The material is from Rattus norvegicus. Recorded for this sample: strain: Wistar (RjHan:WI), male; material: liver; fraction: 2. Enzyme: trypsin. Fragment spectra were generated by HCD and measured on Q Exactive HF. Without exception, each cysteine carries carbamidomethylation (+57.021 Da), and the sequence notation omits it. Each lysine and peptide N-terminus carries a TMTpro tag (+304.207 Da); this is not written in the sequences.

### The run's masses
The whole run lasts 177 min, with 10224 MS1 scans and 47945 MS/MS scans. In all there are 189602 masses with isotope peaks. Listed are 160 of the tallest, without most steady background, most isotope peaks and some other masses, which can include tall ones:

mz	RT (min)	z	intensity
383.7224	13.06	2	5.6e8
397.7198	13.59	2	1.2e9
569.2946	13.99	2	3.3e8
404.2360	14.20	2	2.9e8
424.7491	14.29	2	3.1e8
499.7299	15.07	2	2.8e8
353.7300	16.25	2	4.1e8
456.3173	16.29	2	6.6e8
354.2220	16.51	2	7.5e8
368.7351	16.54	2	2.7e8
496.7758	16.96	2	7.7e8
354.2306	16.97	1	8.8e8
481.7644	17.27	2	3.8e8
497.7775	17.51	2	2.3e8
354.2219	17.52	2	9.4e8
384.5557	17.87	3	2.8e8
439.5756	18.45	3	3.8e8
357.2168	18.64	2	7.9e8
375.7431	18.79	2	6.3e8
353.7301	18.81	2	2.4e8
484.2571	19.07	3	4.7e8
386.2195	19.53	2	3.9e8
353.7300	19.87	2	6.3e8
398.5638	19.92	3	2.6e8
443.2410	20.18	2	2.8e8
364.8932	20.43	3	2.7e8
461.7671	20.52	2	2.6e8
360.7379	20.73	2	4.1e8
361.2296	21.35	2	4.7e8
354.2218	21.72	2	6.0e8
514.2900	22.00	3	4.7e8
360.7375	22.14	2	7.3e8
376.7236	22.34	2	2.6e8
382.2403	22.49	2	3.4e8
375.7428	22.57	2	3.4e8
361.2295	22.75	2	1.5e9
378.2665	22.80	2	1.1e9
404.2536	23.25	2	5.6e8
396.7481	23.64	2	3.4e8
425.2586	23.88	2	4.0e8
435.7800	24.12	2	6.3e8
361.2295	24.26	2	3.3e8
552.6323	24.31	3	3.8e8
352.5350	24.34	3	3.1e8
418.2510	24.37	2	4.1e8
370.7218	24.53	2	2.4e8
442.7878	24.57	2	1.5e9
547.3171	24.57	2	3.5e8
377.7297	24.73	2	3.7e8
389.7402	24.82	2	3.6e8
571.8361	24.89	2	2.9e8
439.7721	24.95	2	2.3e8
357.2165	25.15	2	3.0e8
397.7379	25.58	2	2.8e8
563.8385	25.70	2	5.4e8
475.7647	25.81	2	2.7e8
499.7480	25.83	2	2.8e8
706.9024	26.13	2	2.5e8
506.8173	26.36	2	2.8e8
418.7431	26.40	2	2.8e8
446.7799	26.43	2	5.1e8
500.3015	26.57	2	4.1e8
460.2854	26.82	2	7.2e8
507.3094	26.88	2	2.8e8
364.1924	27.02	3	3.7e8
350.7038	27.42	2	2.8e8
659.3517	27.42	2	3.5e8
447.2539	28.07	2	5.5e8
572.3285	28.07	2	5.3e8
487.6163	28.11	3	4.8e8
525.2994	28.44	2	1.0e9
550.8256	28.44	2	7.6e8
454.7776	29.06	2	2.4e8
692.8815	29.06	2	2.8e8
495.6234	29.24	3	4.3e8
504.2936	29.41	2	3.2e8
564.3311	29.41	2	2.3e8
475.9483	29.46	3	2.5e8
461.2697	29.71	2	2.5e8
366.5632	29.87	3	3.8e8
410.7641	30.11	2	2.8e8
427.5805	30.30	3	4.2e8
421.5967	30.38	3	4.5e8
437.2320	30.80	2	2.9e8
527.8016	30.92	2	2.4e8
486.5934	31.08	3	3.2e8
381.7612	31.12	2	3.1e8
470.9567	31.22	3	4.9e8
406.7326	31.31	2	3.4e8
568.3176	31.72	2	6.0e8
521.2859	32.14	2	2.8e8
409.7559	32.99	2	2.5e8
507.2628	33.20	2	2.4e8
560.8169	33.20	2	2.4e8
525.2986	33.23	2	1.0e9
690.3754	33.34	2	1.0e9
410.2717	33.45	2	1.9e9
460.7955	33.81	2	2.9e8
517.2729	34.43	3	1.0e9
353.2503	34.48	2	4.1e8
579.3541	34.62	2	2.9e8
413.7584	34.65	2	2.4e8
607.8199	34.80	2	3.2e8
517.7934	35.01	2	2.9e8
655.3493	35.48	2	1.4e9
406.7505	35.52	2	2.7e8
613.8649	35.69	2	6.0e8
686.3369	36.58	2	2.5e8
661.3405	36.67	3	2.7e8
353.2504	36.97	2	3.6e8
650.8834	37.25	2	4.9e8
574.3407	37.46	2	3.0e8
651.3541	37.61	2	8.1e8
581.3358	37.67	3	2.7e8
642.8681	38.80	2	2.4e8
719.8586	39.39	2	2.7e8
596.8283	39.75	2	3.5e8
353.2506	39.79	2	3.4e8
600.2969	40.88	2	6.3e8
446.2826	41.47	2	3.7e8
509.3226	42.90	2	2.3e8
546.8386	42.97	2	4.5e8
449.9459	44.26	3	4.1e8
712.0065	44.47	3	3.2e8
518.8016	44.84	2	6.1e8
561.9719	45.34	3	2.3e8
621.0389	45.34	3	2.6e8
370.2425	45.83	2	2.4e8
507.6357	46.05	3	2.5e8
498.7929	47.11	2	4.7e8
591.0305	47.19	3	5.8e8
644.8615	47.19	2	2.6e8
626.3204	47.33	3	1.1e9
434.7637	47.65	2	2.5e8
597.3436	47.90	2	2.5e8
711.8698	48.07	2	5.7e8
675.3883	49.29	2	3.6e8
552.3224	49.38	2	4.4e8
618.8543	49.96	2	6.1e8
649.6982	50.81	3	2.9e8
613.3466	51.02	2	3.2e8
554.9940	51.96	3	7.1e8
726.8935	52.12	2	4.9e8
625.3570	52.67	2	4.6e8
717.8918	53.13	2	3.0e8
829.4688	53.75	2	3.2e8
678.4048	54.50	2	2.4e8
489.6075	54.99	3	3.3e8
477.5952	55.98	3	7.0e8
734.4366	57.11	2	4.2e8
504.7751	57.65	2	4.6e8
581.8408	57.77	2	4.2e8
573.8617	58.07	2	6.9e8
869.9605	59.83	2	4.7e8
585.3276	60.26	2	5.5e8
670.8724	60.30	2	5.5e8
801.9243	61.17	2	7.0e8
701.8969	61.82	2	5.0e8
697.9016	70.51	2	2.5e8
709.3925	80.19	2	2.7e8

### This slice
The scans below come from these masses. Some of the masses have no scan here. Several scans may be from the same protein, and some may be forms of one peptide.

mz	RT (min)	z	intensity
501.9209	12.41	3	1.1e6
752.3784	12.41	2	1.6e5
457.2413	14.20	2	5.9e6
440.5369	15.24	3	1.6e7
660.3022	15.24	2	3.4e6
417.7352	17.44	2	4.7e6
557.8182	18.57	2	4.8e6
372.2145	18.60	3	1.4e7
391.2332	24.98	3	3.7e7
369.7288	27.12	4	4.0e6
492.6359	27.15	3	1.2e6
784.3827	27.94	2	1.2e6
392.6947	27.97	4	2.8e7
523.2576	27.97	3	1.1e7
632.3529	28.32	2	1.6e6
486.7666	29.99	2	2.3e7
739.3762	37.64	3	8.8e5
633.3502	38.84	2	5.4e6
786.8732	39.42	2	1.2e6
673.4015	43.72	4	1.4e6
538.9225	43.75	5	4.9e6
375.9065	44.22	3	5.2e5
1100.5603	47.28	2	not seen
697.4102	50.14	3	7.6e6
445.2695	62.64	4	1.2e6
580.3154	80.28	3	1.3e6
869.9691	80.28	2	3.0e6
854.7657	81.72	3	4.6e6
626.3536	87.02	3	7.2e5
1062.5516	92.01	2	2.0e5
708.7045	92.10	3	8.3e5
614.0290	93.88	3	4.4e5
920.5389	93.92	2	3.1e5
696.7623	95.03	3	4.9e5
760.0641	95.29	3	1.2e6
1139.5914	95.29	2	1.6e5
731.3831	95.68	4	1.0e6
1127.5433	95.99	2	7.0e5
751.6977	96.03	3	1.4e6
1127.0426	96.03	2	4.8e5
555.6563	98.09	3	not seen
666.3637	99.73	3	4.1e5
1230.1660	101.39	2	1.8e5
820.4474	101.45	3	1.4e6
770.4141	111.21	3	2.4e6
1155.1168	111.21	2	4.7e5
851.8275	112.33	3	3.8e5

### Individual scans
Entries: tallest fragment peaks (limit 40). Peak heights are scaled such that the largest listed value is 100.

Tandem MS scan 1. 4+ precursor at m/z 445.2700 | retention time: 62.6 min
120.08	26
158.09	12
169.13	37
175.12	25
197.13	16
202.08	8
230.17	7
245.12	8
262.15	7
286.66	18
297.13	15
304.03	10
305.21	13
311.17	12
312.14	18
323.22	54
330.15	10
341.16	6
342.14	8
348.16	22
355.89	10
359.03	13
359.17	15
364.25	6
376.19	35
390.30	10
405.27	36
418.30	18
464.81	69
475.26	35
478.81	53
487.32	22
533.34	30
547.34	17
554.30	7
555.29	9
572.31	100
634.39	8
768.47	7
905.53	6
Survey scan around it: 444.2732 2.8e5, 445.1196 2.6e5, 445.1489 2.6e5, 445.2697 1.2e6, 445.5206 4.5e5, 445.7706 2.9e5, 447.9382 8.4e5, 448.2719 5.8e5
Peak identities:
| m/z | ion |
|---|---|
| 464.81 | b6++ |
| 475.26 | y5 |
| 175.12 | y1 |
| 305.21 | cleaved tag |
| 158.09 | y1-NH3 |
Ranking: {"AAVIRIRAM[+15.9949]AAGTR at M+1": "less likely, 35%"}
From: Propionyl-CoA carboxylase beta chain, mitochondrial (Pccb, P07633), if the peptide is right

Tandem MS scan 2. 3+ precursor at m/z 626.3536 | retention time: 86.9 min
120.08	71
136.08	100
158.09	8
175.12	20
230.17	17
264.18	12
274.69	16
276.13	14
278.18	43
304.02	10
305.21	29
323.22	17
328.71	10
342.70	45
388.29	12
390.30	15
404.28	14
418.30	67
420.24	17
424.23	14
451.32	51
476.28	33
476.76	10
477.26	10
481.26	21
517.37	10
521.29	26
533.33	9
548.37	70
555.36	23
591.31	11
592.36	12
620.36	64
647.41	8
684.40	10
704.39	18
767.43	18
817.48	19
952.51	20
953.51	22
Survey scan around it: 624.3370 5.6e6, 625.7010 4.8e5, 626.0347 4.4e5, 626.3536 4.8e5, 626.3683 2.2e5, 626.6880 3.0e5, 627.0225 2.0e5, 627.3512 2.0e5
Peak identities:
| m/z | ion |
|---|---|
| 136.08 | Y immonium |
| 418.30 | b1 |
| 342.70 | b3++ |
| 278.18 | b2++ |
| 476.28 | y4 |
| 305.21 | cleaved tag |
| 555.36 | b2 |
| 481.26 | b5++ |
| 175.12 | y1 |
| 817.48 | y7 |
| 704.39 | y6 |
| 390.30 | a1 |
| 424.23 | b4++ |
| 591.31 | y5 |
| 684.40 | b3 |
| 158.09 | y1-NH3 |
Ranking: {"IHEYNVLLDTLSR": "almost certain, 99%"}
From: Alpha-2-macroglobulin receptor-associated protein (Lrpap1, Q99068)

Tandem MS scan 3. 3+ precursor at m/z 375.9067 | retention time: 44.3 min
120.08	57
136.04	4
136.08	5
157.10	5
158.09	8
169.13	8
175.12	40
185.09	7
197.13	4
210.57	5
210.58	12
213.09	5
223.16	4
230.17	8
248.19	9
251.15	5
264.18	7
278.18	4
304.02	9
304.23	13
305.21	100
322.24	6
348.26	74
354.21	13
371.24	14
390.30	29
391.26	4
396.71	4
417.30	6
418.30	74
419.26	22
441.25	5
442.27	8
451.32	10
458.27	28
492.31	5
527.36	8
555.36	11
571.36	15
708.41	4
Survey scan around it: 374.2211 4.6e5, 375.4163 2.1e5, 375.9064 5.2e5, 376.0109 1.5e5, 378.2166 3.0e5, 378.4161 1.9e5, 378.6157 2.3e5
Peak identities:
| m/z | ion |
|---|---|
| 305.21 | cleaved tag |
| 418.30 | b1 |
| 175.12 | y1 |
| 390.30 | a1 |
| 458.27 | y4 |
| 571.36 | y5 |
| 371.24 | y3 |
| 354.21 | y3-NH3 |
| 555.36 | b2 |
| 158.09 | y1-NH3 |
| 527.36 | a2 |
| 441.25 | y4-NH3 |
| 278.18 | b2++ |
| 708.41 | y6 |
Ranking: {"LHLSPVR": "almost certain, 99%"}
From: Alpha-2-macroglobulin receptor-associated protein (Lrpap1, Q99068)

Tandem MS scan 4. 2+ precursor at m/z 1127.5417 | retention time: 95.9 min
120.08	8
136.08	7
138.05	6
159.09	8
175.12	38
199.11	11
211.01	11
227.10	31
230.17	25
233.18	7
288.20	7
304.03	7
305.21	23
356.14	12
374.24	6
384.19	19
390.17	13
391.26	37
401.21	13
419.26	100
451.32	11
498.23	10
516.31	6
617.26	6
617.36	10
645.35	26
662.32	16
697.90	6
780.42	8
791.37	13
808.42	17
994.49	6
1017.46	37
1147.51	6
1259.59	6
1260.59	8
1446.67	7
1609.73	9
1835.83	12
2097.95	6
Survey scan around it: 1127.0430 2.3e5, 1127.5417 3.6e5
Peak identities:
| m/z | ion |
|---|---|
| 419.26 | b1 |
| 175.12 | y1 |
| 391.26 | a1 |
| 1017.46 | y8 |
| 227.10 | internal-PE |
| 645.35 | b3 |
| 305.21 | cleaved tag |
| 384.19 | y3-NH3 |
| 808.42 | b4 |
| 662.32 | y5 |
| 390.17 | internal-PEY |
| 401.21 | y3 |
| 791.37 | y6 |
| 356.14 | internal-EPE |
| 1835.83 | b12-NH3 |
| 199.11 | internal-PE-CO |
| 617.36 | a3 |
| 498.23 | y4-NH3 |
| 780.42 | a4 |
| 120.08 | F immonium |
| 159.09 | W immonium |
| 1260.59 | y10 isotope |
| 136.08 | Y immonium |
| 1259.59 | y10 |
| 516.31 | b2 |
| 617.26 | internal-PEEFN |
| 994.49 | b5 |
Ranking: {"NPEYWLEPEEFNPER at M+1": "almost certain, 99%"}
From: Cytochrome P450 3A18 (Cyp3a18, Q64581)

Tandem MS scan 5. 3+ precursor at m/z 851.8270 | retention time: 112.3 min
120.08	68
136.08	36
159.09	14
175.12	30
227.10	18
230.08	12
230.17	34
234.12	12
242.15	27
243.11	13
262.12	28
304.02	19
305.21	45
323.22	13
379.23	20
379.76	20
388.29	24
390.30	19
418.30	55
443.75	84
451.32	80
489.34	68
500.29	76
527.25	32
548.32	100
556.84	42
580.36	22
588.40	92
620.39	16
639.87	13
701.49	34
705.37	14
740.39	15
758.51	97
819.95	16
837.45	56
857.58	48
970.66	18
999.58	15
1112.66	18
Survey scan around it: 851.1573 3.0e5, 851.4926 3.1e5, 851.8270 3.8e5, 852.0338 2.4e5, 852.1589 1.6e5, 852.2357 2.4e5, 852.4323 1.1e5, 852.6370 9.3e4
Peak identities:
| m/z | ion |
|---|---|
| 758.51 | b5 |
| 588.40 | b3 |
| 451.32 | y1 |
| 120.08 | F immonium |
| 489.34 | b2 |
| 837.45 | y4 |
| 418.30 | b1 |
| 857.58 | b6 |
| 305.21 | cleaved tag |
| 701.49 | b4 |
| 262.12 | internal-NF |
| 242.15 | internal-LQ |
| 580.36 | y2 |
| 390.30 | a1 |
| 970.66 | b7 |
| 740.39 | y3 |
| 243.11 | internal-QN |
| 234.12 | internal-NF-CO |
Ranking: {"LAVIGVLQNFNIQPCEK at M+2": "almost certain, 98%"}
From: Cytochrome P450 3A18 (Cyp3a18, Q64581)

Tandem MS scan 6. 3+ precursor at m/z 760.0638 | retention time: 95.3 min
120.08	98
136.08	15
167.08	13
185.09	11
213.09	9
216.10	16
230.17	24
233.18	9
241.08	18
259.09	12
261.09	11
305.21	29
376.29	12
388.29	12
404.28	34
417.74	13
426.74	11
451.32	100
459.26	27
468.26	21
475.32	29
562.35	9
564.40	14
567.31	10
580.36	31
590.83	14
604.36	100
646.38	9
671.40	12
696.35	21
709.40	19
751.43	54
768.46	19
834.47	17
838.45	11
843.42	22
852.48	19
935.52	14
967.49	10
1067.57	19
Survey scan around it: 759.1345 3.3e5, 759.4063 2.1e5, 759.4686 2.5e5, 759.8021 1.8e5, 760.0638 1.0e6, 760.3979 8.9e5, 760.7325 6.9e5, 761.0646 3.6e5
Peak identities:
| m/z | ion |
|---|---|
| 451.32 | y1 |
| 604.36 | b3 |
| 120.08 | F immonium |
| 751.43 | b4 |
| 404.28 | b1 |
| 580.36 | y2 |
| 475.32 | b2 |
| 305.21 | cleaved tag |
| 852.48 | b5 |
| 1067.57 | b7 |
| 709.40 | y3 |
| 241.08 | internal-EE-H2O |
| 834.47 | b5-H2O |
| 216.10 | internal-TN |
| 935.52 | b6-H2O |
| 259.09 | internal-EE |
| 376.29 | a1 |
| 838.45 | y4 |
| 261.09 | internal-ME |
| 967.49 | y5 |
| 562.35 | y2-H2O |
Ranking: {"VAEFTTNLMEEEEK": "almost certain, 99%"}
From: a variant or close relative of Myosin-9 (Myh9, Q62812)

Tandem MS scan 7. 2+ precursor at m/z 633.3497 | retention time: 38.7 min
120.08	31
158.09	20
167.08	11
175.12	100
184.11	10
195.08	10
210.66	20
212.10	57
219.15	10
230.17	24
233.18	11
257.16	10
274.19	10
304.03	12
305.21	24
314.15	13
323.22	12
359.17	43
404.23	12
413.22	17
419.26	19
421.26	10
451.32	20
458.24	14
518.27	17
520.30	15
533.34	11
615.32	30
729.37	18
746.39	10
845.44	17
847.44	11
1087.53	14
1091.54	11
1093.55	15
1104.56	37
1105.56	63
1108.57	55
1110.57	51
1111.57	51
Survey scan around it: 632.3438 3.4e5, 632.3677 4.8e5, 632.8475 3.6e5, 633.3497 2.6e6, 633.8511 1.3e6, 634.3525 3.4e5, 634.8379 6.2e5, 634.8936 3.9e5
Peak identities:
| m/z | ion |
|---|---|
| 175.12 | y1 |
| 359.17 | internal-PNF |
| 120.08 | F immonium |
| 615.32 | y5-NH3 |
| 305.21 | cleaved tag |
| 158.09 | y1-NH3 |
| 419.26 | b1 |
| 729.37 | y6-NH3 |
| 845.44 | b5 |
| 518.27 | y4-NH3 |
| 520.30 | b2 |
| 458.24 | internal-PNFV |
| 404.23 | y3-NH3 |
| 847.44 | y7 |
| 421.26 | y3 |
| 746.39 | y6 |
| 274.19 | y2 |
| 257.16 | y2-NH3 |
Ranking: {"NTNPNFVR": "almost certain, 99%"}
From: a variant or close relative of Myosin-9 (Myh9, Q62812)

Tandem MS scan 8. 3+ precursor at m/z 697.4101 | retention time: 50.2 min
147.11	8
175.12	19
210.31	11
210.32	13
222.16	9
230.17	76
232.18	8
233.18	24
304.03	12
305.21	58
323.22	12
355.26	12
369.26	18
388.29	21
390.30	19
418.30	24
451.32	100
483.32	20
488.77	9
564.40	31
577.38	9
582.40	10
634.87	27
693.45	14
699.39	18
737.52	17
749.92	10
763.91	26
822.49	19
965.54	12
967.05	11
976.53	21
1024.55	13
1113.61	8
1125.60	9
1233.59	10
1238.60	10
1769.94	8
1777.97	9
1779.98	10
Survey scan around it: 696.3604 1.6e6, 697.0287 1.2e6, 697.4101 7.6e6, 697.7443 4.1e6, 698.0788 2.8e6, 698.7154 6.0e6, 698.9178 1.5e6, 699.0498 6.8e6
Peak identities:
| m/z | ion |
|---|---|
| 451.32 | y1 |
| 305.21 | cleaved tag |
| 564.40 | y2 |
| 634.87 | b6++ |
| 763.91 | b8++ |
| 822.49 | y4 |
| 369.26 | b1++ |
| 699.39 | b7++ |
| 737.52 | b1 |
| 693.45 | y3 |
Ranking: {"KSSDLEEELK": "almost certain, 99%"}
From: Tropomyosin alpha-4 chain (Tpm4, P09495)

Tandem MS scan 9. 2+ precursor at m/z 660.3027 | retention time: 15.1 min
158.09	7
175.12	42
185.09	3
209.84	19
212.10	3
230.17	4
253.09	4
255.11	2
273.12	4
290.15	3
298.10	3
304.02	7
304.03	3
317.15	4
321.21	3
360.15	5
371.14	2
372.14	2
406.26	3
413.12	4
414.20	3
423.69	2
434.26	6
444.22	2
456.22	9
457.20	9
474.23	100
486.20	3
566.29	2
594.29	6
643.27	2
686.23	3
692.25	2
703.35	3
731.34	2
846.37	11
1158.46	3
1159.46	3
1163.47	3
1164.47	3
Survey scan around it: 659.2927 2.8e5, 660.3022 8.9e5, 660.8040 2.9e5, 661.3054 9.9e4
Peak identities:
| m/z | ion |
|---|---|
| 474.23 | y4 |
| 175.12 | y1 |
| 846.37 | b4 |
| 456.22 | y4-H2O |
| 457.20 | y4-NH3 |
| 158.09 | y1-NH3 |
| 434.26 | b1 |
| 594.29 | b2 |
| 360.15 | y3-NH3 |
| 413.12 | internal-CHD |
| 273.12 | y2-NH3 |
| 253.09 | internal-HD |
| 298.10 | internal-CH |
| 185.09 | internal-PS |
| 703.35 | a3 |
| 406.26 | a1 |
| 290.15 | y2 |
| 423.69 | b4++ |
| 731.34 | b3 |
| 566.29 | a2 |
Ranking: {"ECHDPSDR": "almost certain, 99%"}
From: Propionyl-CoA carboxylase beta chain, mitochondrial (Pccb, P07633)

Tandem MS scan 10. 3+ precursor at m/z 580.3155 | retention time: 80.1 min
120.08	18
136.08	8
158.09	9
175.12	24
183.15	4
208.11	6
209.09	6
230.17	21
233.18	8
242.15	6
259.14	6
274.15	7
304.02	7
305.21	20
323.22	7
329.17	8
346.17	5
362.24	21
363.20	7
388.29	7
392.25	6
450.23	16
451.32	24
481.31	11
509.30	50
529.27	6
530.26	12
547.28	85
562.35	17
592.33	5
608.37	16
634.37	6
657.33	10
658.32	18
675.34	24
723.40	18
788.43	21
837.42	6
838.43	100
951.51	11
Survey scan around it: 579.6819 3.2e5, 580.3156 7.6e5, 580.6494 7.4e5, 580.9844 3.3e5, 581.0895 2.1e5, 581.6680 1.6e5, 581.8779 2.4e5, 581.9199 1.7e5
Peak identities:
| m/z | ion |
|---|---|
| 838.43 | b5 |
| 547.28 | y5 |
| 509.30 | b2 |
| 675.34 | y6 |
| 175.12 | y1 |
| 362.24 | b1 |
| 788.43 | y7 |
| 305.21 | cleaved tag |
| 120.08 | F immonium |
| 723.40 | b4 |
| 658.32 | y6-NH3 |
| 608.37 | b3 |
| 450.23 | y4 |
| 530.26 | y5-NH3 |
| 951.51 | b6 |
| 481.31 | a2 |
| 657.33 | y6-H2O |
| 158.09 | y1-NH3 |
| 329.17 | y6-H2O++ |
| 363.20 | y3 |
| 274.15 | y5++ |
| 529.27 | y5-H2O |
| 242.15 | internal-IQ |
| 259.14 | y2-NH3 |
| 346.17 | y3-NH3 |
Ranking: {"GFVDDIIQPSSTR": "almost certain, 99%"}
From: Propionyl-CoA carboxylase beta chain, mitochondrial (Pccb, P07633)

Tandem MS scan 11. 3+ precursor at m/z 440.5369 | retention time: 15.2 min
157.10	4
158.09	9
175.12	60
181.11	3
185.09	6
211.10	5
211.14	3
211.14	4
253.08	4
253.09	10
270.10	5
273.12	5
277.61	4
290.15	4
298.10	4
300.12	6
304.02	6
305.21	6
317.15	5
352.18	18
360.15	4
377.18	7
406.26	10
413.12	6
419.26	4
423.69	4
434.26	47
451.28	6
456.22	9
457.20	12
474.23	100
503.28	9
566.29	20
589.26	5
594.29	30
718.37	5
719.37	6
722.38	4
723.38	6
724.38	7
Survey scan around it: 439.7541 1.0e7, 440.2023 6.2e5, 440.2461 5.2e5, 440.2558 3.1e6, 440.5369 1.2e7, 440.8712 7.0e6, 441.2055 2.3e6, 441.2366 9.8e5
Same neutral mass as scan 9, at another charge and at about the same time. Shared peaks include scan 9's b1, b2, b4++, y1, y2 and y4.
Peak identities:
| m/z | ion |
|---|---|
| 474.23 | y4 |
| 175.12 | y1 |
| 434.26 | b1 |
| 594.29 | b2 |
| 566.29 | a2 |
| 457.20 | y4-NH3 |
| 253.09 | internal-HD |
| 406.26 | a1 |
| 158.09 | y1-NH3 |
| 456.22 | y4-H2O |
| 377.18 | y3 |
| 305.21 | cleaved tag |
| 300.12 | internal-DPS |
| 185.09 | internal-PS |
| 413.12 | internal-CHD |
| 589.26 | y5 |
| 273.12 | y2-NH3 |
| 270.10 | internal-CH-CO |
| 423.69 | b4++ |
| 298.10 | internal-CH |
| 157.10 | internal-PS-CO |
| 360.15 | y3-NH3 |
| 290.15 | y2 |
Ranking: {"ECHDPSDR": "almost certain, 99%"}
From: Propionyl-CoA carboxylase beta chain, mitochondrial (Pccb, P07633)

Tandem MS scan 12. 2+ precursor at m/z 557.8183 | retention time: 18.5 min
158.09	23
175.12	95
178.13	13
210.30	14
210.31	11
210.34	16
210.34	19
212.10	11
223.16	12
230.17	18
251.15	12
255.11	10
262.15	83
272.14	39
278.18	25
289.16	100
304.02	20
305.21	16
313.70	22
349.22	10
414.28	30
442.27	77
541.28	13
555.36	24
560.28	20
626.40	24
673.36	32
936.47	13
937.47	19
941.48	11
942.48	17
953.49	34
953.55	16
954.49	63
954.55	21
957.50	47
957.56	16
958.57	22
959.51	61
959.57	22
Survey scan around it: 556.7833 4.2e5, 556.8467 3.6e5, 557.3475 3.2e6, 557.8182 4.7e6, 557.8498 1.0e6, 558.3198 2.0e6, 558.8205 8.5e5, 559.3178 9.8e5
Peak identities:
| m/z | ion |
|---|---|
| 289.16 | y2 |
| 175.12 | y1 |
| 442.27 | b1 |
| 272.14 | y2-NH3 |
| 673.36 | y6 |
| 414.28 | a1 |
| 626.40 | b3 |
| 555.36 | b2 |
| 158.09 | y1-NH3 |
| 560.28 | y5 |
| 305.21 | cleaved tag |
| 349.22 | b4++ |
Ranking: {"HLAAENR": "almost certain, 99%"}
From: Myosin-9 (Myh9, Q62812)

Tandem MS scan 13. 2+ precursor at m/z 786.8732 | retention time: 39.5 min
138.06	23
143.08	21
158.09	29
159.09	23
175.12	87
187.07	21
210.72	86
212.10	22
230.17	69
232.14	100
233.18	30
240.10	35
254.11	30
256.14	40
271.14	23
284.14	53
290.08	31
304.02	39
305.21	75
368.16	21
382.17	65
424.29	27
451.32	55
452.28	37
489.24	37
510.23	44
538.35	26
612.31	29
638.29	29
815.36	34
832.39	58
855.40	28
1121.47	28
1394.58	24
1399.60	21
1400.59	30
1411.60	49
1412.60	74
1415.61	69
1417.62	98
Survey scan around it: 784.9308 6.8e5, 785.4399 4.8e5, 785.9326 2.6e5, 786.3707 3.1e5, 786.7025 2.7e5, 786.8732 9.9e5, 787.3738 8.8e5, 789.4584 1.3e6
Peak identities:
| m/z | ion |
|---|---|
| 232.14 | y2 |
| 175.12 | y1 |
| 305.21 | cleaved tag |
| 832.39 | y8 |
| 452.28 | b1 |
| 489.24 | y5 |
| 815.36 | y8-NH3 |
| 158.09 | y1-NH3 |
| 612.31 | b2 |
| 1121.47 | y10 |
| 855.40 | b4 |
| 424.29 | a1 |
Ranking: {"FCENTQAGEGR": "almost certain, 99%"}
From: Golgi apparatus protein 1 (Glg1, Q62638)

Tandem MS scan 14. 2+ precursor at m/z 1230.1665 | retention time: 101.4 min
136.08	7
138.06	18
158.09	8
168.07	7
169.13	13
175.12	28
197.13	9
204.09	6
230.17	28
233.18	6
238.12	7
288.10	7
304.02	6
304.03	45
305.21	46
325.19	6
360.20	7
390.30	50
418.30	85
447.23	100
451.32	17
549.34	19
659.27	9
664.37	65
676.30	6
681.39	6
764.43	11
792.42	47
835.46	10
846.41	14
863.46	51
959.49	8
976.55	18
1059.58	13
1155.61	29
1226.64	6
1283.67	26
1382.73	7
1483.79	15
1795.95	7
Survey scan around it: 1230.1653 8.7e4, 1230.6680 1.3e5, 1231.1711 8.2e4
Peak identities:
| m/z | ion |
|---|---|
| 447.23 | y5 |
| 418.30 | b1 |
| 664.37 | b3 |
| 863.46 | b5 |
| 390.30 | a1 |
| 792.42 | b4 |
| 305.21 | cleaved tag |
| 1155.61 | y12 |
| 175.12 | y1 |
| 1283.67 | y14 |
| 549.34 | b2 |
| 976.55 | b6 |
| 1483.79 | y16 |
| 846.41 | y9 |
| 169.13 | internal-PV-CO |
| 1059.58 | b7-H2O |
| 764.43 | a4 |
| 835.46 | a5 |
| 659.27 | y7-NH3 |
| 197.13 | internal-PV |
| 158.09 | y1-NH3 |
| 959.49 | y10 |
| 1795.95 | y19 |
| 360.20 | y4 |
| 1382.73 | y15 |
| 325.19 | internal-VGAP |
| 676.30 | y7 |
| 1226.64 | y13 |
Ranking: {"IMDQAITVGAPVIGLNDSGGAR": "almost certain, 99%"}
From: Propionyl-CoA carboxylase beta chain, mitochondrial (Pccb, P07633)

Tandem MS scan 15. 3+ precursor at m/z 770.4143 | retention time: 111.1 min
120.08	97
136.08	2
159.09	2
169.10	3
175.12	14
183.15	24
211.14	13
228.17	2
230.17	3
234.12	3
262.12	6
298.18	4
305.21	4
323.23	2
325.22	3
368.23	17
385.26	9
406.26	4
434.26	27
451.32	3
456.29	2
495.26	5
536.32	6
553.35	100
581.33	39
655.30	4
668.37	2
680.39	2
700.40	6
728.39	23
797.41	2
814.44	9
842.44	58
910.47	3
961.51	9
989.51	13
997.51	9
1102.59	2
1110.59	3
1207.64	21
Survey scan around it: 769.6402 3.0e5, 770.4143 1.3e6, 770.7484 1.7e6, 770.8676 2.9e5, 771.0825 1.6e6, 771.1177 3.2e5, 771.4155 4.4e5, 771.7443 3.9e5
Peak identities:
| m/z | ion |
|---|---|
| 553.35 | y5 |
| 120.08 | F immonium |
| 842.44 | b4 |
| 581.33 | b2 |
| 434.26 | b1 |
| 183.15 | internal-LP-CO |
| 728.39 | b3 |
| 1207.64 | y11 |
| 368.23 | y3-NH3 |
| 175.12 | y1 |
| 989.51 | b5 |
| 211.14 | internal-LP |
| 385.26 | y3 |
| 961.51 | a5 |
| 997.51 | y9 |
| 814.44 | a4 |
| 700.40 | a3 |
| 262.12 | internal-FN |
| 536.32 | y5-NH3 |
| 406.26 | a1 |
| 655.30 | internal-PLSNQD |
| 298.18 | internal-PLS |
| 305.21 | cleaved tag |
| 910.47 | y8 |
| 1110.59 | y10 |
| 169.10 | internal-PA |
| 234.12 | internal-FN-CO |
| 668.37 | y6 |
| 1102.59 | b6 |
| 456.29 | y4 |
Ranking: {"EFFNFLPLSNQDPAPIR": "almost certain, 99%"}
From: a variant or close relative of Propionyl-CoA carboxylase beta chain, mitochondrial (Pccb, P07633)

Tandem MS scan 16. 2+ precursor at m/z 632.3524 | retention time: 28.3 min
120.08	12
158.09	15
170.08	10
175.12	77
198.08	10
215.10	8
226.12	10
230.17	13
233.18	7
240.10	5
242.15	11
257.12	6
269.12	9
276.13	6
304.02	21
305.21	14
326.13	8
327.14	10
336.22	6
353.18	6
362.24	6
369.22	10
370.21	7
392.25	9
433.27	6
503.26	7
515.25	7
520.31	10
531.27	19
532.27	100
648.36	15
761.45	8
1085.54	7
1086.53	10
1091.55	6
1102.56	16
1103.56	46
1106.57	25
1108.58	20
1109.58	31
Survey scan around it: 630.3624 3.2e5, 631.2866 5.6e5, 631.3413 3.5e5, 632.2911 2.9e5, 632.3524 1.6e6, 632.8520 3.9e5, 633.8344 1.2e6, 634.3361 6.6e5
Peak identities:
| m/z | ion |
|---|---|
| 175.12 | y1 |
| 648.36 | b3 |
| 158.09 | y1-NH3 |
| 305.21 | cleaved tag |
| 520.31 | b2 |
| 392.25 | b1 |
| 761.45 | b4 |
| 503.26 | y4 |
| 370.21 | internal-QQL |
Ranking: {"SQQLQAER": "almost certain, 98%"}
From: a variant or close relative of Myosin-9 (Myh9, Q62812)

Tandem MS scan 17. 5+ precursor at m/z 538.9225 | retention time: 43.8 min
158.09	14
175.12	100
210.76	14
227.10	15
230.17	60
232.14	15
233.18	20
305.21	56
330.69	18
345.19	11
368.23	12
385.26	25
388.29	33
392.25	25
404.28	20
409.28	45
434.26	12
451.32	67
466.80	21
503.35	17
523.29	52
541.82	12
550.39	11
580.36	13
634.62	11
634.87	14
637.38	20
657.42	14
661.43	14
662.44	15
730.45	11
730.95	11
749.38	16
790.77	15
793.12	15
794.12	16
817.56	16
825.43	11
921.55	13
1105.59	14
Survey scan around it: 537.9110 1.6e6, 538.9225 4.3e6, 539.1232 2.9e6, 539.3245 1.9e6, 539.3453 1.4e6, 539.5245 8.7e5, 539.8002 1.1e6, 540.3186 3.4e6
Peak identities:
| m/z | ion |
|---|---|
| 175.12 | y1 |
| 305.21 | cleaved tag |
| 409.28 | y4++ |
| 385.26 | y3 |
| 466.80 | y5++ |
| 817.56 | y4 |
| 158.09 | y1-NH3 |
| 368.23 | y3-NH3 |
| 541.82 | b4++ |
Ranking: {"TKEDEKDDKPIR": "highly likely, 90%"}
From: 26S proteasome regulatory subunit 7 (Psmc2, Q63347)

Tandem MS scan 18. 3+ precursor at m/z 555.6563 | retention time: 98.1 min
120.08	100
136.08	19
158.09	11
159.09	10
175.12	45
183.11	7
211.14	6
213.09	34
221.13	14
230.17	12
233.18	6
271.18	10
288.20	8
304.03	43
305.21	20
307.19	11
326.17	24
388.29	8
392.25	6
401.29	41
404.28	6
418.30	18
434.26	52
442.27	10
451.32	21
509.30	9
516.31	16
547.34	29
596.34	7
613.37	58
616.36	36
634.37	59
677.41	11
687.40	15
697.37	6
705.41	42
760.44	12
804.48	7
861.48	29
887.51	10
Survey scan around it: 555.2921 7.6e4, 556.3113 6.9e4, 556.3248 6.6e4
Peak identities:
| m/z | ion |
|---|---|
| 120.08 | F immonium |
| 634.37 | b3 |
| 613.37 | y5 |
| 434.26 | b1 |
| 175.12 | y1 |
| 705.41 | b4 |
| 401.29 | y3 |
| 213.09 | internal-PD |
| 547.34 | b2 |
| 861.48 | y7 |
| 326.17 | internal-PDI |
| 305.21 | cleaved tag |
| 516.31 | y4 |
| 687.40 | b4-H2O |
| 760.44 | y6 |
| 307.19 | y5++ |
| 158.09 | y1-NH3 |
| 677.41 | a4 |
| 271.18 | y2-NH3 |
| 887.51 | b6-H2O |
| 288.20 | y2 |
| 596.34 | y5-NH3 |
| 804.48 | b5 |
Ranking: {"ELSAVTFPDIIR": "almost certain, 99%"}
From: Signal transducer and activator of transcription 1 (Stat1, A0A0G2JX93)

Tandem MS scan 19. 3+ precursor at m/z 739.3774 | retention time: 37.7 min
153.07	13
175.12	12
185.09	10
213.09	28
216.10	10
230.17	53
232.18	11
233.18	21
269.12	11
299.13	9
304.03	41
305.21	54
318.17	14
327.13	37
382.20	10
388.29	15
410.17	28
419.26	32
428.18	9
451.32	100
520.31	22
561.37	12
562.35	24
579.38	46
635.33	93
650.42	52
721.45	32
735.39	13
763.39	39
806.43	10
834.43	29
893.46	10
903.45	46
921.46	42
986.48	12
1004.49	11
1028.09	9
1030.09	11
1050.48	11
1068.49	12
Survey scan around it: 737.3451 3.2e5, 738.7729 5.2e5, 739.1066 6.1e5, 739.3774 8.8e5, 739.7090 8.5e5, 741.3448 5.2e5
Peak identities:
| m/z | ion |
|---|---|
| 451.32 | y1 |
| 635.33 | b3 |
| 305.21 | cleaved tag |
| 650.42 | y3 |
| 579.38 | y2 |
| 903.45 | b6-H2O |
| 921.46 | b6 |
| 763.39 | b4 |
| 327.13 | internal-PDN |
| 419.26 | b1 |
| 721.45 | y4 |
| 834.43 | b5 |
| 213.09 | internal-PD |
| 562.35 | y2-NH3 |
| 520.31 | b2 |
| 735.39 | a4 |
| 1068.49 | b7 |
| 561.37 | y2-H2O |
| 1050.48 | b7-H2O |
| 1004.49 | b7-CH4SO |
| 185.09 | internal-PD-CO |
| 806.43 | a5 |
| 216.10 | internal-NT |
| 893.46 | a6 |
| 428.18 | internal-PDNT |
Ranking: {"NTDQASM[+15.9949]PDNTAAQK": "almost certain, 99%"}
From: Myosin-9 (Myh9, Q62812) (or a close relative)

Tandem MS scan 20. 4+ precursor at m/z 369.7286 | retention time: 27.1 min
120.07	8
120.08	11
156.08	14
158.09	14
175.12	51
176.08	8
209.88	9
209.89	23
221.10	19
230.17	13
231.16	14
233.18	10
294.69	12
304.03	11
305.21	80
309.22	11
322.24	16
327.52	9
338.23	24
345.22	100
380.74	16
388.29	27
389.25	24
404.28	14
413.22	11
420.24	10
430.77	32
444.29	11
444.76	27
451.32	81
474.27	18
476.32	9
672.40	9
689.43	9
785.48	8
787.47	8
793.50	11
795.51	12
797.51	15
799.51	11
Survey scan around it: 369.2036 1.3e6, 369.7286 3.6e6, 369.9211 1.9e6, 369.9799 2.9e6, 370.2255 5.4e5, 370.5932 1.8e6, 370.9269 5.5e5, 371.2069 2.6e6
Peak identities:
| m/z | ion |
|---|---|
| 345.22 | b3++ |
| 451.32 | y1 |
| 305.21 | cleaved tag |
| 444.76 | b5++ |
| 380.74 | b4++ |
| 231.16 | b1++ |
| 294.69 | y2++ |
| 689.43 | b3 |
| 672.40 | b3-NH3 |
| 787.47 | y4 |
Ranking: {"RIDAQHK": "almost certain, 99%"}
From: Propionyl-CoA carboxylase beta chain, mitochondrial (Pccb, P07633)

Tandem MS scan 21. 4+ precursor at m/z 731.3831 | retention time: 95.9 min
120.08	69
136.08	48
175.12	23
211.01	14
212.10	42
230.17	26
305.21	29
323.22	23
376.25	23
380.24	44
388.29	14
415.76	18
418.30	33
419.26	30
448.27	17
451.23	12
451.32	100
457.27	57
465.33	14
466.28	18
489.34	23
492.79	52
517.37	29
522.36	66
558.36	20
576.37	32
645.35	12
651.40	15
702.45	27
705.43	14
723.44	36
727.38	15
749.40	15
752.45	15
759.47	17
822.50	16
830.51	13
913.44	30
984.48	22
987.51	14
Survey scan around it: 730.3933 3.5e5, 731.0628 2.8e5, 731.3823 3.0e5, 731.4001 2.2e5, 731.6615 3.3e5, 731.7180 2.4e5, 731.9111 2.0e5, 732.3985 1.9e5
Peak identities:
| m/z | ion |
|---|---|
| 451.32 | y1 |
| 120.08 | F immonium |
| 457.27 | b5-H2O++ |
| 418.30 | b1 |
| 305.21 | cleaved tag |
| 466.28 | b5++ |
Ranking: {"LLEDRVAEFTTNLM[+15.9949]EEEEK at M+2": "less likely, 25%"}
From: a variant or close relative of Myosin-9 (Myh9, Q62812), if the peptide is right

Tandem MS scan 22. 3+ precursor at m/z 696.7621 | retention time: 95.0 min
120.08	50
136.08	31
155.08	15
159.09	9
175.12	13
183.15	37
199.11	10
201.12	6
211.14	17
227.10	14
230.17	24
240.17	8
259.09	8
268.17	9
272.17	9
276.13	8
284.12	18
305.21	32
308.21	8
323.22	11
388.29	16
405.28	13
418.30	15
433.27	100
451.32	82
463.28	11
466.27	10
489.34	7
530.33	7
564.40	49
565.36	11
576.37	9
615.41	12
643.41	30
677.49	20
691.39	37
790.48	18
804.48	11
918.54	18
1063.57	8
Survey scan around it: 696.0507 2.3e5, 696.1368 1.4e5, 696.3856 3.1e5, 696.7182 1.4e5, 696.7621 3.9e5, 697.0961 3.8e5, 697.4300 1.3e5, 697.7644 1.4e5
Peak identities:
| m/z | ion |
|---|---|
| 433.27 | b1 |
| 451.32 | y1 |
| 120.08 | F immonium |
| 564.40 | y2 |
| 183.15 | internal-PI-CO |
| 305.21 | cleaved tag |
| 643.41 | b3 |
| 677.49 | y3 |
| 790.48 | b4 |
| 284.12 | internal-PEG |
| 918.54 | b5 |
| 211.14 | internal-PI |
| 155.08 | internal-GP |
| 227.10 | internal-PE |
| 405.28 | a1 |
| 615.41 | a3 |
| 199.11 | internal-PE-CO |
| 268.17 | internal-GPI |
| 276.13 | internal-FQ |
| 530.33 | b2 |
Ranking: {"QPIFQPEGPIILK": "almost certain, 99%"}
From: Cytochrome P450 3A18 (Cyp3a18, Q64581)

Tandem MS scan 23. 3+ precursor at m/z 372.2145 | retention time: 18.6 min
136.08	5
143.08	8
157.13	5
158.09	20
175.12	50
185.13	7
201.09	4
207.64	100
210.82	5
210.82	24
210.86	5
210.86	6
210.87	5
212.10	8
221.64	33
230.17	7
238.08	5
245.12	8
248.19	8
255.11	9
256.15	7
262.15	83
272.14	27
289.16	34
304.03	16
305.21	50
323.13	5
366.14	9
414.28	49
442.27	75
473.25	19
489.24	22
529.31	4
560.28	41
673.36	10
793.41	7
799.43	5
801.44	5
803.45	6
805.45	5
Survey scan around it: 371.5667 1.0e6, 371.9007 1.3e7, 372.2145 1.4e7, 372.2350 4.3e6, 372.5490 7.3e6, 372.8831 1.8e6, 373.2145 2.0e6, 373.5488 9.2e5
Same neutral mass as scan 12, at another charge and at about the same time. Recurring here: that scan's b1, y1, y2, y5 and y6.
Peak identities:
| m/z | ion |
|---|---|
| 442.27 | b1 |
| 305.21 | cleaved tag |
| 175.12 | y1 |
| 414.28 | a1 |
| 560.28 | y5 |
| 289.16 | y2 |
| 221.64 | b1++ |
| 272.14 | y2-NH3 |
| 489.24 | y4 |
| 158.09 | y1-NH3 |
| 673.36 | y6 |
| 143.08 | internal-AA |
| 245.12 | y4++ |
| 185.13 | internal-LA |
| 157.13 | internal-LA-CO |
| 201.09 | internal-AE |
Ranking: {"HLAAENR": "almost certain, 99%"}
From: Myosin-9 (Myh9, Q62812)

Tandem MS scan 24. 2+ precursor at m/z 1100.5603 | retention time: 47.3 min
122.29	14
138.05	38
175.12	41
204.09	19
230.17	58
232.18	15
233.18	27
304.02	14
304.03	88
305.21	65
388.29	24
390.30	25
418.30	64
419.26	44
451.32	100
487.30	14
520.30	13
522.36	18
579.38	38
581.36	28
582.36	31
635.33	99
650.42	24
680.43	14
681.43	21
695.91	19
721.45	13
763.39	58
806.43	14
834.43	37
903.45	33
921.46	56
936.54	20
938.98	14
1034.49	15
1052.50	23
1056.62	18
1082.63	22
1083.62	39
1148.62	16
Compared with scan 19, the neutral mass is about 16.00 Da lighter. The peaks in common include scan 19's b3, b4, b5, b6, y1, y2, y3 and y4. Shifted by that mass: that scan's b7 to 1052.50.
Peak identities:
| m/z | ion |
|---|---|
| 451.32 | y1 |
| 635.33 | b3 |
| 305.21 | cleaved tag |
| 763.39 | b4 |
| 921.46 | b6 |
| 419.26 | b1 |
| 579.38 | y2 |
| 834.43 | b5 |
| 903.45 | b6-H2O |
| 650.42 | y3 |
| 1052.50 | b7 |
| 936.54 | y6 |
| 1148.62 | y8 |
| 1034.49 | b7-H2O |
| 806.43 | a5 |
| 721.45 | y4 |
| 520.30 | b2 |
Ranking: {"NTDQASMPDNTAAQK": "almost certain, 99%"}
From: Myosin-9 (Myh9, Q62812) (or a close relative)

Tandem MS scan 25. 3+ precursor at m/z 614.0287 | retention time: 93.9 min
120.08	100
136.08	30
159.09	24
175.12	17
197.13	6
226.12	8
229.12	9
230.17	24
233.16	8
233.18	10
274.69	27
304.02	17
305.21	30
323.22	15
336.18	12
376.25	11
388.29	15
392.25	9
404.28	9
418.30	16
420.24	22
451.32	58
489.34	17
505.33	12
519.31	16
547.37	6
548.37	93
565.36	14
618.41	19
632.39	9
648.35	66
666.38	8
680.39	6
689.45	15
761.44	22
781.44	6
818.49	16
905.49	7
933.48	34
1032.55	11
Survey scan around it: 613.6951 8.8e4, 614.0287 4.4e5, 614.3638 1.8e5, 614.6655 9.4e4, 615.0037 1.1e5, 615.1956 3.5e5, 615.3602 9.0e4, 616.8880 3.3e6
Peak identities:
| m/z | ion |
|---|---|
| 120.08 | F immonium |
| 548.37 | y2 |
| 648.35 | b3 |
| 451.32 | y1 |
| 933.48 | b6 |
| 305.21 | cleaved tag |
| 274.69 | y2++ |
| 761.44 | b4 |
| 420.24 | b1 |
| 519.31 | b2 |
| 1032.55 | b7 |
| 229.12 | internal-VE |
| 392.25 | a1 |
| 905.49 | a6 |
Ranking: {"DVEIN[+0.9840]GVFIPK": "highly likely, 95%"}
From: Cytochrome P450 3A18 (Cyp3a18, Q64581) (or a close relative)

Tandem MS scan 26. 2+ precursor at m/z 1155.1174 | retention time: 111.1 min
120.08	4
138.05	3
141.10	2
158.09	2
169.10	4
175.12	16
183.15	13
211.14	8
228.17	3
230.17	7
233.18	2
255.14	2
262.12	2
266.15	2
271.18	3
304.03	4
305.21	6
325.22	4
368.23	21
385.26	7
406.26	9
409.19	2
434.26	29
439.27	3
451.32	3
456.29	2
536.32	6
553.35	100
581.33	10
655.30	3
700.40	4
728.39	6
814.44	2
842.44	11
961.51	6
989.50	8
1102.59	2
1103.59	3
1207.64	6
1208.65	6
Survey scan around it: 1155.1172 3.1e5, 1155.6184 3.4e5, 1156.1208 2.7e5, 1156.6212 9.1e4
The same neutral mass as scan 15, in a different charge state and at about the same time. Recurring here: that scan's b4, b5, b6, y1, y3, y4, y5 and y11.
Peak identities:
| m/z | ion |
|---|---|
| 553.35 | y5 |
| 434.26 | b1 |
| 368.23 | y3-NH3 |
| 175.12 | y1 |
| 183.15 | internal-LP-CO |
| 842.44 | b4 |
| 581.33 | b2 |
| 406.26 | a1 |
| 211.14 | internal-LP |
| 989.50 | b5 |
| 385.26 | y3 |
| 1208.65 | y11 isotope |
| 536.32 | y5-NH3 |
| 728.39 | b3 |
| 305.21 | cleaved tag |
| 1207.64 | y11 |
| 961.51 | a5 |
| 700.40 | a3 |
| 120.08 | F immonium |
| 169.10 | internal-PA |
| 655.30 | internal-PLSNQD |
| 271.18 | y2-NH3 |
| 1103.59 | b6 isotope |
| 439.27 | y4-NH3 |
| 262.12 | internal-FN |
| 814.44 | a4 |
| 1102.59 | b6 |
| 456.29 | y4 |
| 266.15 | internal-PAP |
| 141.10 | internal-PA-CO |
| 409.19 | internal-FFN |
| 158.09 | y1-NH3 |
Ranking: {"EFFNFLPLSNQDPAPIR": "almost certain, 99%"}
From: a variant or close relative of Propionyl-CoA carboxylase beta chain, mitochondrial (Pccb, P07633)

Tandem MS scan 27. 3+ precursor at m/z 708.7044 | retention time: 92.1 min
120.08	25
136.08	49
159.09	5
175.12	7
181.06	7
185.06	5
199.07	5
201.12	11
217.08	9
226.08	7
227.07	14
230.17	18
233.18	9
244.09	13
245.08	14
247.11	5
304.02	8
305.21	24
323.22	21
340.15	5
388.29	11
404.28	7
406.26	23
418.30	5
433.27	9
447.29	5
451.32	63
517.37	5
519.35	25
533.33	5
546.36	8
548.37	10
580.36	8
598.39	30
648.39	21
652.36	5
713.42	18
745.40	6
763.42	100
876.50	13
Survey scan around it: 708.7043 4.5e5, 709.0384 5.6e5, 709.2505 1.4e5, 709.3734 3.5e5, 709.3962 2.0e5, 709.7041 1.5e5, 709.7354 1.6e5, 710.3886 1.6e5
Peak identities:
| m/z | ion |
|---|---|
| 763.42 | b4 |
| 451.32 | y1 |
| 136.08 | Y immonium |
| 598.39 | y2 |
| 120.08 | F immonium |
| 519.35 | b2 |
| 305.21 | cleaved tag |
| 406.26 | b1 |
| 648.39 | b3 |
| 713.42 | y3 |
| 227.07 | internal-ED-H2O |
| 245.08 | internal-ED |
| 876.50 | b5 |
| 244.09 | internal-QD |
| 217.08 | internal-ED-CO |
| 745.40 | b4-H2O |
Ranking: {"TLEDLQDEYDFK": "almost certain, 99%"}
From: Signal transducer and activator of transcription 1 (Stat1, A0A0G2JX93)

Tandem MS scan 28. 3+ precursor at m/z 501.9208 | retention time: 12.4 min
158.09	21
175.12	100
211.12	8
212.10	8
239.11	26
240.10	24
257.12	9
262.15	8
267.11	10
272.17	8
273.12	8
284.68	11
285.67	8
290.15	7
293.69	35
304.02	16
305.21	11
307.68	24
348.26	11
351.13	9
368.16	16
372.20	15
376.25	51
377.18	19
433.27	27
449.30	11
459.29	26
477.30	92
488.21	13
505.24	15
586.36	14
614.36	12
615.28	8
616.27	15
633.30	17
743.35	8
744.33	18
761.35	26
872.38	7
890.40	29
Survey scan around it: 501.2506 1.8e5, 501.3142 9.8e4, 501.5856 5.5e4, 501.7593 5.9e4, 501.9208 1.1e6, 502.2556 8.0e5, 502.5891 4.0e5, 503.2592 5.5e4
Peak identities:
| m/z | ion |
|---|---|
| 175.12 | y1 |
| 477.30 | b2 |
| 376.25 | b1 |
| 890.40 | y7 |
| 761.35 | y6 |
| 459.29 | b2-H2O |
| 239.11 | internal-TH |
| 307.68 | b3++ |
| 158.09 | y1-NH3 |
| 377.18 | y3 |
| 744.33 | y6-NH3 |
| 633.30 | y5 |
| 368.16 | internal-THE |
| 616.27 | y5-NH3 |
| 372.20 | b4++ |
| 505.24 | y4 |
| 586.36 | a3 |
| 488.21 | y4-NH3 |
| 614.36 | b3 |
| 348.26 | a1 |
| 449.30 | a2 |
| 305.21 | cleaved tag |
| 267.11 | internal-HE |
| 257.12 | internal-QQ |
| 743.35 | y6-H2O |
| 211.12 | internal-TH-CO |
| 273.12 | y2-NH3 |
| 615.28 | y5-H2O |
| 290.15 | y2 |
| 872.38 | y7-H2O |
Ranking: {"ATHEQQQSDR": "almost certain, 99%"}
From: MICOS complex subunit Mic25 (Chchd6, D4A7N1)

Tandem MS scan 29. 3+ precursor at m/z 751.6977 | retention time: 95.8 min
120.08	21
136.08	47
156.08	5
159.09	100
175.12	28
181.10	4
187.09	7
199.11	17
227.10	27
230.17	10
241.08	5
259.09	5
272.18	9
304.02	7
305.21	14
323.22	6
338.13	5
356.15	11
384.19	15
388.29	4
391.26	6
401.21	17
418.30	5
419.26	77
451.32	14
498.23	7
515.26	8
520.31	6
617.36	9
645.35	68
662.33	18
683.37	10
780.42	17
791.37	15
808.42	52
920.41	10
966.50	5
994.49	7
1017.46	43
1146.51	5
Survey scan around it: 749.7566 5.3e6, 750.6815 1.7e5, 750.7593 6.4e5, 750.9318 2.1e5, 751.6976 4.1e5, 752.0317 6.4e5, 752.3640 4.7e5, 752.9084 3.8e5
Peak identities:
| m/z | ion |
|---|---|
| 159.09 | W immonium |
| 419.26 | b1 |
| 645.35 | b3 |
| 808.42 | b4 |
| 136.08 | Y immonium |
| 1017.46 | y8 |
| 175.12 | y1 |
| 227.10 | internal-PE |
| 120.08 | F immonium |
| 662.33 | y5 |
| 401.21 | y3 |
| 199.11 | internal-PE-CO |
| 780.42 | a4 |
| 384.19 | y3-NH3 |
| 791.37 | y6 |
| 305.21 | cleaved tag |
| 356.15 | internal-EPE |
| 920.41 | y7 |
| 617.36 | a3 |
| 515.26 | y4 |
| 498.23 | y4-NH3 |
| 994.49 | b5 |
| 391.26 | a1 |
| 1146.51 | y9 |
| 966.50 | a5 |
| 338.13 | internal-EPE-H2O |
| 259.09 | internal-EE |
| 241.08 | internal-EE-H2O |
Ranking: {"NPEYWLEPEEFNPER": "almost certain, 99%"}
From: Cytochrome P450 3A18 (Cyp3a18, Q64581)

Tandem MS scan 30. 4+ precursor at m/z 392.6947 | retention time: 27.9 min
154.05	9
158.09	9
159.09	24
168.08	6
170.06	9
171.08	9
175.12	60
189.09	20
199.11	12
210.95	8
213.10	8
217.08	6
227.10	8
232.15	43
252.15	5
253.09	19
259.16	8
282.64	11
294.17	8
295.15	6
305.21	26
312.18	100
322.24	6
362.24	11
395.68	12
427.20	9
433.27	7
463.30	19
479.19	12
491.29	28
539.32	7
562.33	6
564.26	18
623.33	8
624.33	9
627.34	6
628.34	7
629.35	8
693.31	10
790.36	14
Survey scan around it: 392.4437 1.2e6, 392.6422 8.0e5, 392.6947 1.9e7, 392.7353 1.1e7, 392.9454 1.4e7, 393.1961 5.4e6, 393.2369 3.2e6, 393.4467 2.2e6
Peak identities:
| m/z | ion |
|---|---|
| 312.18 | y2 |
| 175.12 | y1 |
| 491.29 | b1 |
| 305.21 | cleaved tag |
| 159.09 | W immonium |
| 189.09 | internal-SE-CO |
| 463.30 | a1 |
| 253.09 | internal-HD |
| 564.26 | y4 |
| 790.36 | y6 |
| 199.11 | internal-EP-CO |
| 395.68 | y6++ |
| 479.19 | internal-PEHD |
| 282.64 | y4++ |
| 693.31 | y5 |
| 158.09 | y1-NH3 |
| 427.20 | y3 |
| 294.17 | y2-H2O |
| 227.10 | internal-EP |
| 295.15 | y2-NH3 |
| 562.33 | b2 |
| 217.08 | internal-SE |
Ranking: {"WASEPEHDHR": "almost certain, 99%"}
From: Cytochrome c-1 (Cyc1, D3ZFQ8)

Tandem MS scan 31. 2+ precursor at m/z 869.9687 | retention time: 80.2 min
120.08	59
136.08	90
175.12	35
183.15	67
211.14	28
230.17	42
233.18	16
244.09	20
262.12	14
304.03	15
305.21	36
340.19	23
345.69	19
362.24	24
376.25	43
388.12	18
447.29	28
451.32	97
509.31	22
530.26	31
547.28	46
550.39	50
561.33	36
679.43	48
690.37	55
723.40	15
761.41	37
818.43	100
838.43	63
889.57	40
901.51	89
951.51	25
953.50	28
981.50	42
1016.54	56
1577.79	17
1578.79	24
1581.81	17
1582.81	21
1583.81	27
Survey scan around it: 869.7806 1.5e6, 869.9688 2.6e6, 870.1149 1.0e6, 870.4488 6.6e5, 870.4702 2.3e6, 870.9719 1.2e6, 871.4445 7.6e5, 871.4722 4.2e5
The same neutral mass as scan 10, in a different charge state and at about the same time. Recurring here: scan 10's b1, b2, b4, b5, b6, y1 and y5.
Peak identities:
| m/z | ion |
|---|---|
| 901.51 | y8 |
| 838.43 | b5 |
| 120.08 | F immonium |
| 1016.54 | y9 |
| 547.28 | y5 |
| 305.21 | cleaved tag |
| 175.12 | y1 |
| 530.26 | y5-NH3 |
| 951.51 | b6 |
| 362.24 | b1 |
| 509.31 | b2 |
| 723.40 | b4 |
Ranking: {"GFVDDIIQPSSTR": "almost certain, 99%"}
From: Propionyl-CoA carboxylase beta chain, mitochondrial (Pccb, P07633)

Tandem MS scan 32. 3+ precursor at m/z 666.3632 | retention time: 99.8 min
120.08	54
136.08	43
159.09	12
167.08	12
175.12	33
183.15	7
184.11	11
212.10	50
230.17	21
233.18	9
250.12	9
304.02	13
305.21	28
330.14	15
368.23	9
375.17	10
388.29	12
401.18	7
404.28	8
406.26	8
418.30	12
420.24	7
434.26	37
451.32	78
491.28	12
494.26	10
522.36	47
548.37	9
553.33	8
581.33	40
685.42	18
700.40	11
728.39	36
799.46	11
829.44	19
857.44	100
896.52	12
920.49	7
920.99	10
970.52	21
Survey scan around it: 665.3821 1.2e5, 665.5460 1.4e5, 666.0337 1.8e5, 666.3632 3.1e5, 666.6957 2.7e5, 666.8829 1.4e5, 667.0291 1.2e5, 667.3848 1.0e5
Peak identities:
| m/z | ion |
|---|---|
| 857.44 | b4 |
| 451.32 | y1 |
| 120.08 | F immonium |
| 212.10 | internal-PN |
| 522.36 | y2 |
| 136.08 | Y immonium |
| 581.33 | b2 |
| 434.26 | b1 |
| 728.39 | b3 |
| 305.21 | cleaved tag |
| 970.52 | b5 |
| 829.44 | a4 |
| 685.42 | y3 |
| 896.52 | y5 |
| 184.11 | internal-PN-CO |
| 700.40 | a3 |
| 799.46 | y4 |
| 375.17 | internal-PNY |
| 553.33 | a2 |
| 406.26 | a1 |
Ranking: {"EFFEIMPNYAK": "almost certain, 99%"}
From: Propionyl-CoA carboxylase beta chain, mitochondrial (Pccb, P07633)

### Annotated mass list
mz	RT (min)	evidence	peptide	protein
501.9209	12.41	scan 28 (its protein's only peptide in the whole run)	ATHEQQQSDR	Chchd6 (rests on one peptide)
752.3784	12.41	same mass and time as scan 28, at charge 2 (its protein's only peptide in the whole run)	ATHEQQQSDR	Chchd6 (rests on one peptide)
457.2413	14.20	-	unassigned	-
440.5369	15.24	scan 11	ECHDPSDR	Pccb
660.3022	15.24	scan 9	ECHDPSDR	Pccb
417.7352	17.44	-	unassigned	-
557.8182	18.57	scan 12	HLAAENR	Myh9
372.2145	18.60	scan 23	HLAAENR	Myh9
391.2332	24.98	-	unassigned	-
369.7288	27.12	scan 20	RIDAQHK	Pccb
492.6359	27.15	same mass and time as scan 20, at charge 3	RIDAQHK	Pccb
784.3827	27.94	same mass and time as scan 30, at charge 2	WASEPEHDHR	Cyc1
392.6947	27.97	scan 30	WASEPEHDHR	Cyc1
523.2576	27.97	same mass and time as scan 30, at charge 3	WASEPEHDHR	Cyc1
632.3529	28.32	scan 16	SQQLQAER	a variant or close relative of Myh9
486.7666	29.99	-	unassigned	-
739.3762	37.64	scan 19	NTDQASM[+15.9949]PDNTAAQK	Myh9 (or a close relative)
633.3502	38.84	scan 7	NTNPNFVR	a variant or close relative of Myh9
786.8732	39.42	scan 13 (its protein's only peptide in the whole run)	FCENTQAGEGR	Glg1 (rests on one peptide)
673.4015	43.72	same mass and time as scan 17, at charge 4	TKEDEKDDKPIR	Psmc2
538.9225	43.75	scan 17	TKEDEKDDKPIR	Psmc2
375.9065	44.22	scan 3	LHLSPVR	Lrpap1
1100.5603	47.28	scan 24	NTDQASMPDNTAAQK	Myh9 (or a close relative)
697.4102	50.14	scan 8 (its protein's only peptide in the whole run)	KSSDLEEELK	Tpm4 (rests on one peptide)
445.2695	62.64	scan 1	AAVIRIRAM[+15.9949]AAGTR at M+1 (only a guess)	Pccb, if the peptide is right
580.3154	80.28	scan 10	GFVDDIIQPSSTR	Pccb
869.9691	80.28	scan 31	GFVDDIIQPSSTR	Pccb
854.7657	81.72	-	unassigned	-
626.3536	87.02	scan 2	IHEYNVLLDTLSR	Lrpap1
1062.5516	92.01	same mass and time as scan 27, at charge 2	TLEDLQDEYDFK	Stat1
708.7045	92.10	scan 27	TLEDLQDEYDFK	Stat1
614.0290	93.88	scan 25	DVEIN[+0.9840]GVFIPK	Cyp3a18 (or a close relative)
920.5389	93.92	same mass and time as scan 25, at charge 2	DVEIN[+0.9840]GVFIPK	Cyp3a18 (or a close relative)
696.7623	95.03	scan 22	QPIFQPEGPIILK	Cyp3a18
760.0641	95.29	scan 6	VAEFTTNLMEEEEK	a variant or close relative of Myh9
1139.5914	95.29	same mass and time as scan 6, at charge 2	VAEFTTNLMEEEEK	a variant or close relative of Myh9
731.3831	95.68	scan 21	LLEDRVAEFTTNLM[+15.9949]EEEEK at M+2 (only a guess)	a variant or close relative of Myh9, if the peptide is right
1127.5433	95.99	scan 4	NPEYWLEPEEFNPER at M+1	Cyp3a18
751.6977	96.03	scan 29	NPEYWLEPEEFNPER	Cyp3a18
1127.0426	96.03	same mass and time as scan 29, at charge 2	NPEYWLEPEEFNPER	Cyp3a18
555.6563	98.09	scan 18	ELSAVTFPDIIR	Stat1
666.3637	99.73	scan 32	EFFEIMPNYAK	Pccb
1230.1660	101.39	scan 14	IMDQAITVGAPVIGLNDSGGAR	Pccb
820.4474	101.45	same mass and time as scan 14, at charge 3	IMDQAITVGAPVIGLNDSGGAR	Pccb
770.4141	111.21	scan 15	EFFNFLPLSNQDPAPIR	a variant or close relative of Pccb
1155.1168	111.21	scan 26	EFFNFLPLSNQDPAPIR	a variant or close relative of Pccb
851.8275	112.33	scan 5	LAVIGVLQNFNIQPCEK at M+2	Cyp3a18

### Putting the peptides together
- Scans 2 and 3: 2 peptides of Alpha-2-macroglobulin receptor-associated protein (Lrpap1, Q99068). These scans cover residues 72-78 and 186-198 of its 360 residues.
- Scans 4, 5, 22, 25 and 29: 4 peptides of Cytochrome P450 3A18 (Cyp3a18, Q64581). These scans cover residues 380-390, 404-418, 454-470 and 480-492 of its 497 residues. 1 of the peptides could also come from a close relative.
- Scans 6, 7, 12, 16, 19, 23 and 24: 5 peptides of Myosin-9 (Myh9, Q62812) or of its close relatives. Scan 21 may belong here too.
- Scans 9, 10, 11, 14, 15, 20, 26, 31 and 32: 6 peptides of Propionyl-CoA carboxylase beta chain, mitochondrial (Pccb, P07633) or of its close relatives. Scan 1 may belong here too.
- Scans 18 and 27: 2 peptides of Signal transducer and activator of transcription 1 (Stat1, A0A0G2JX93). These scans cover residues 606-617 and 1036-1047 of its 1205 residues.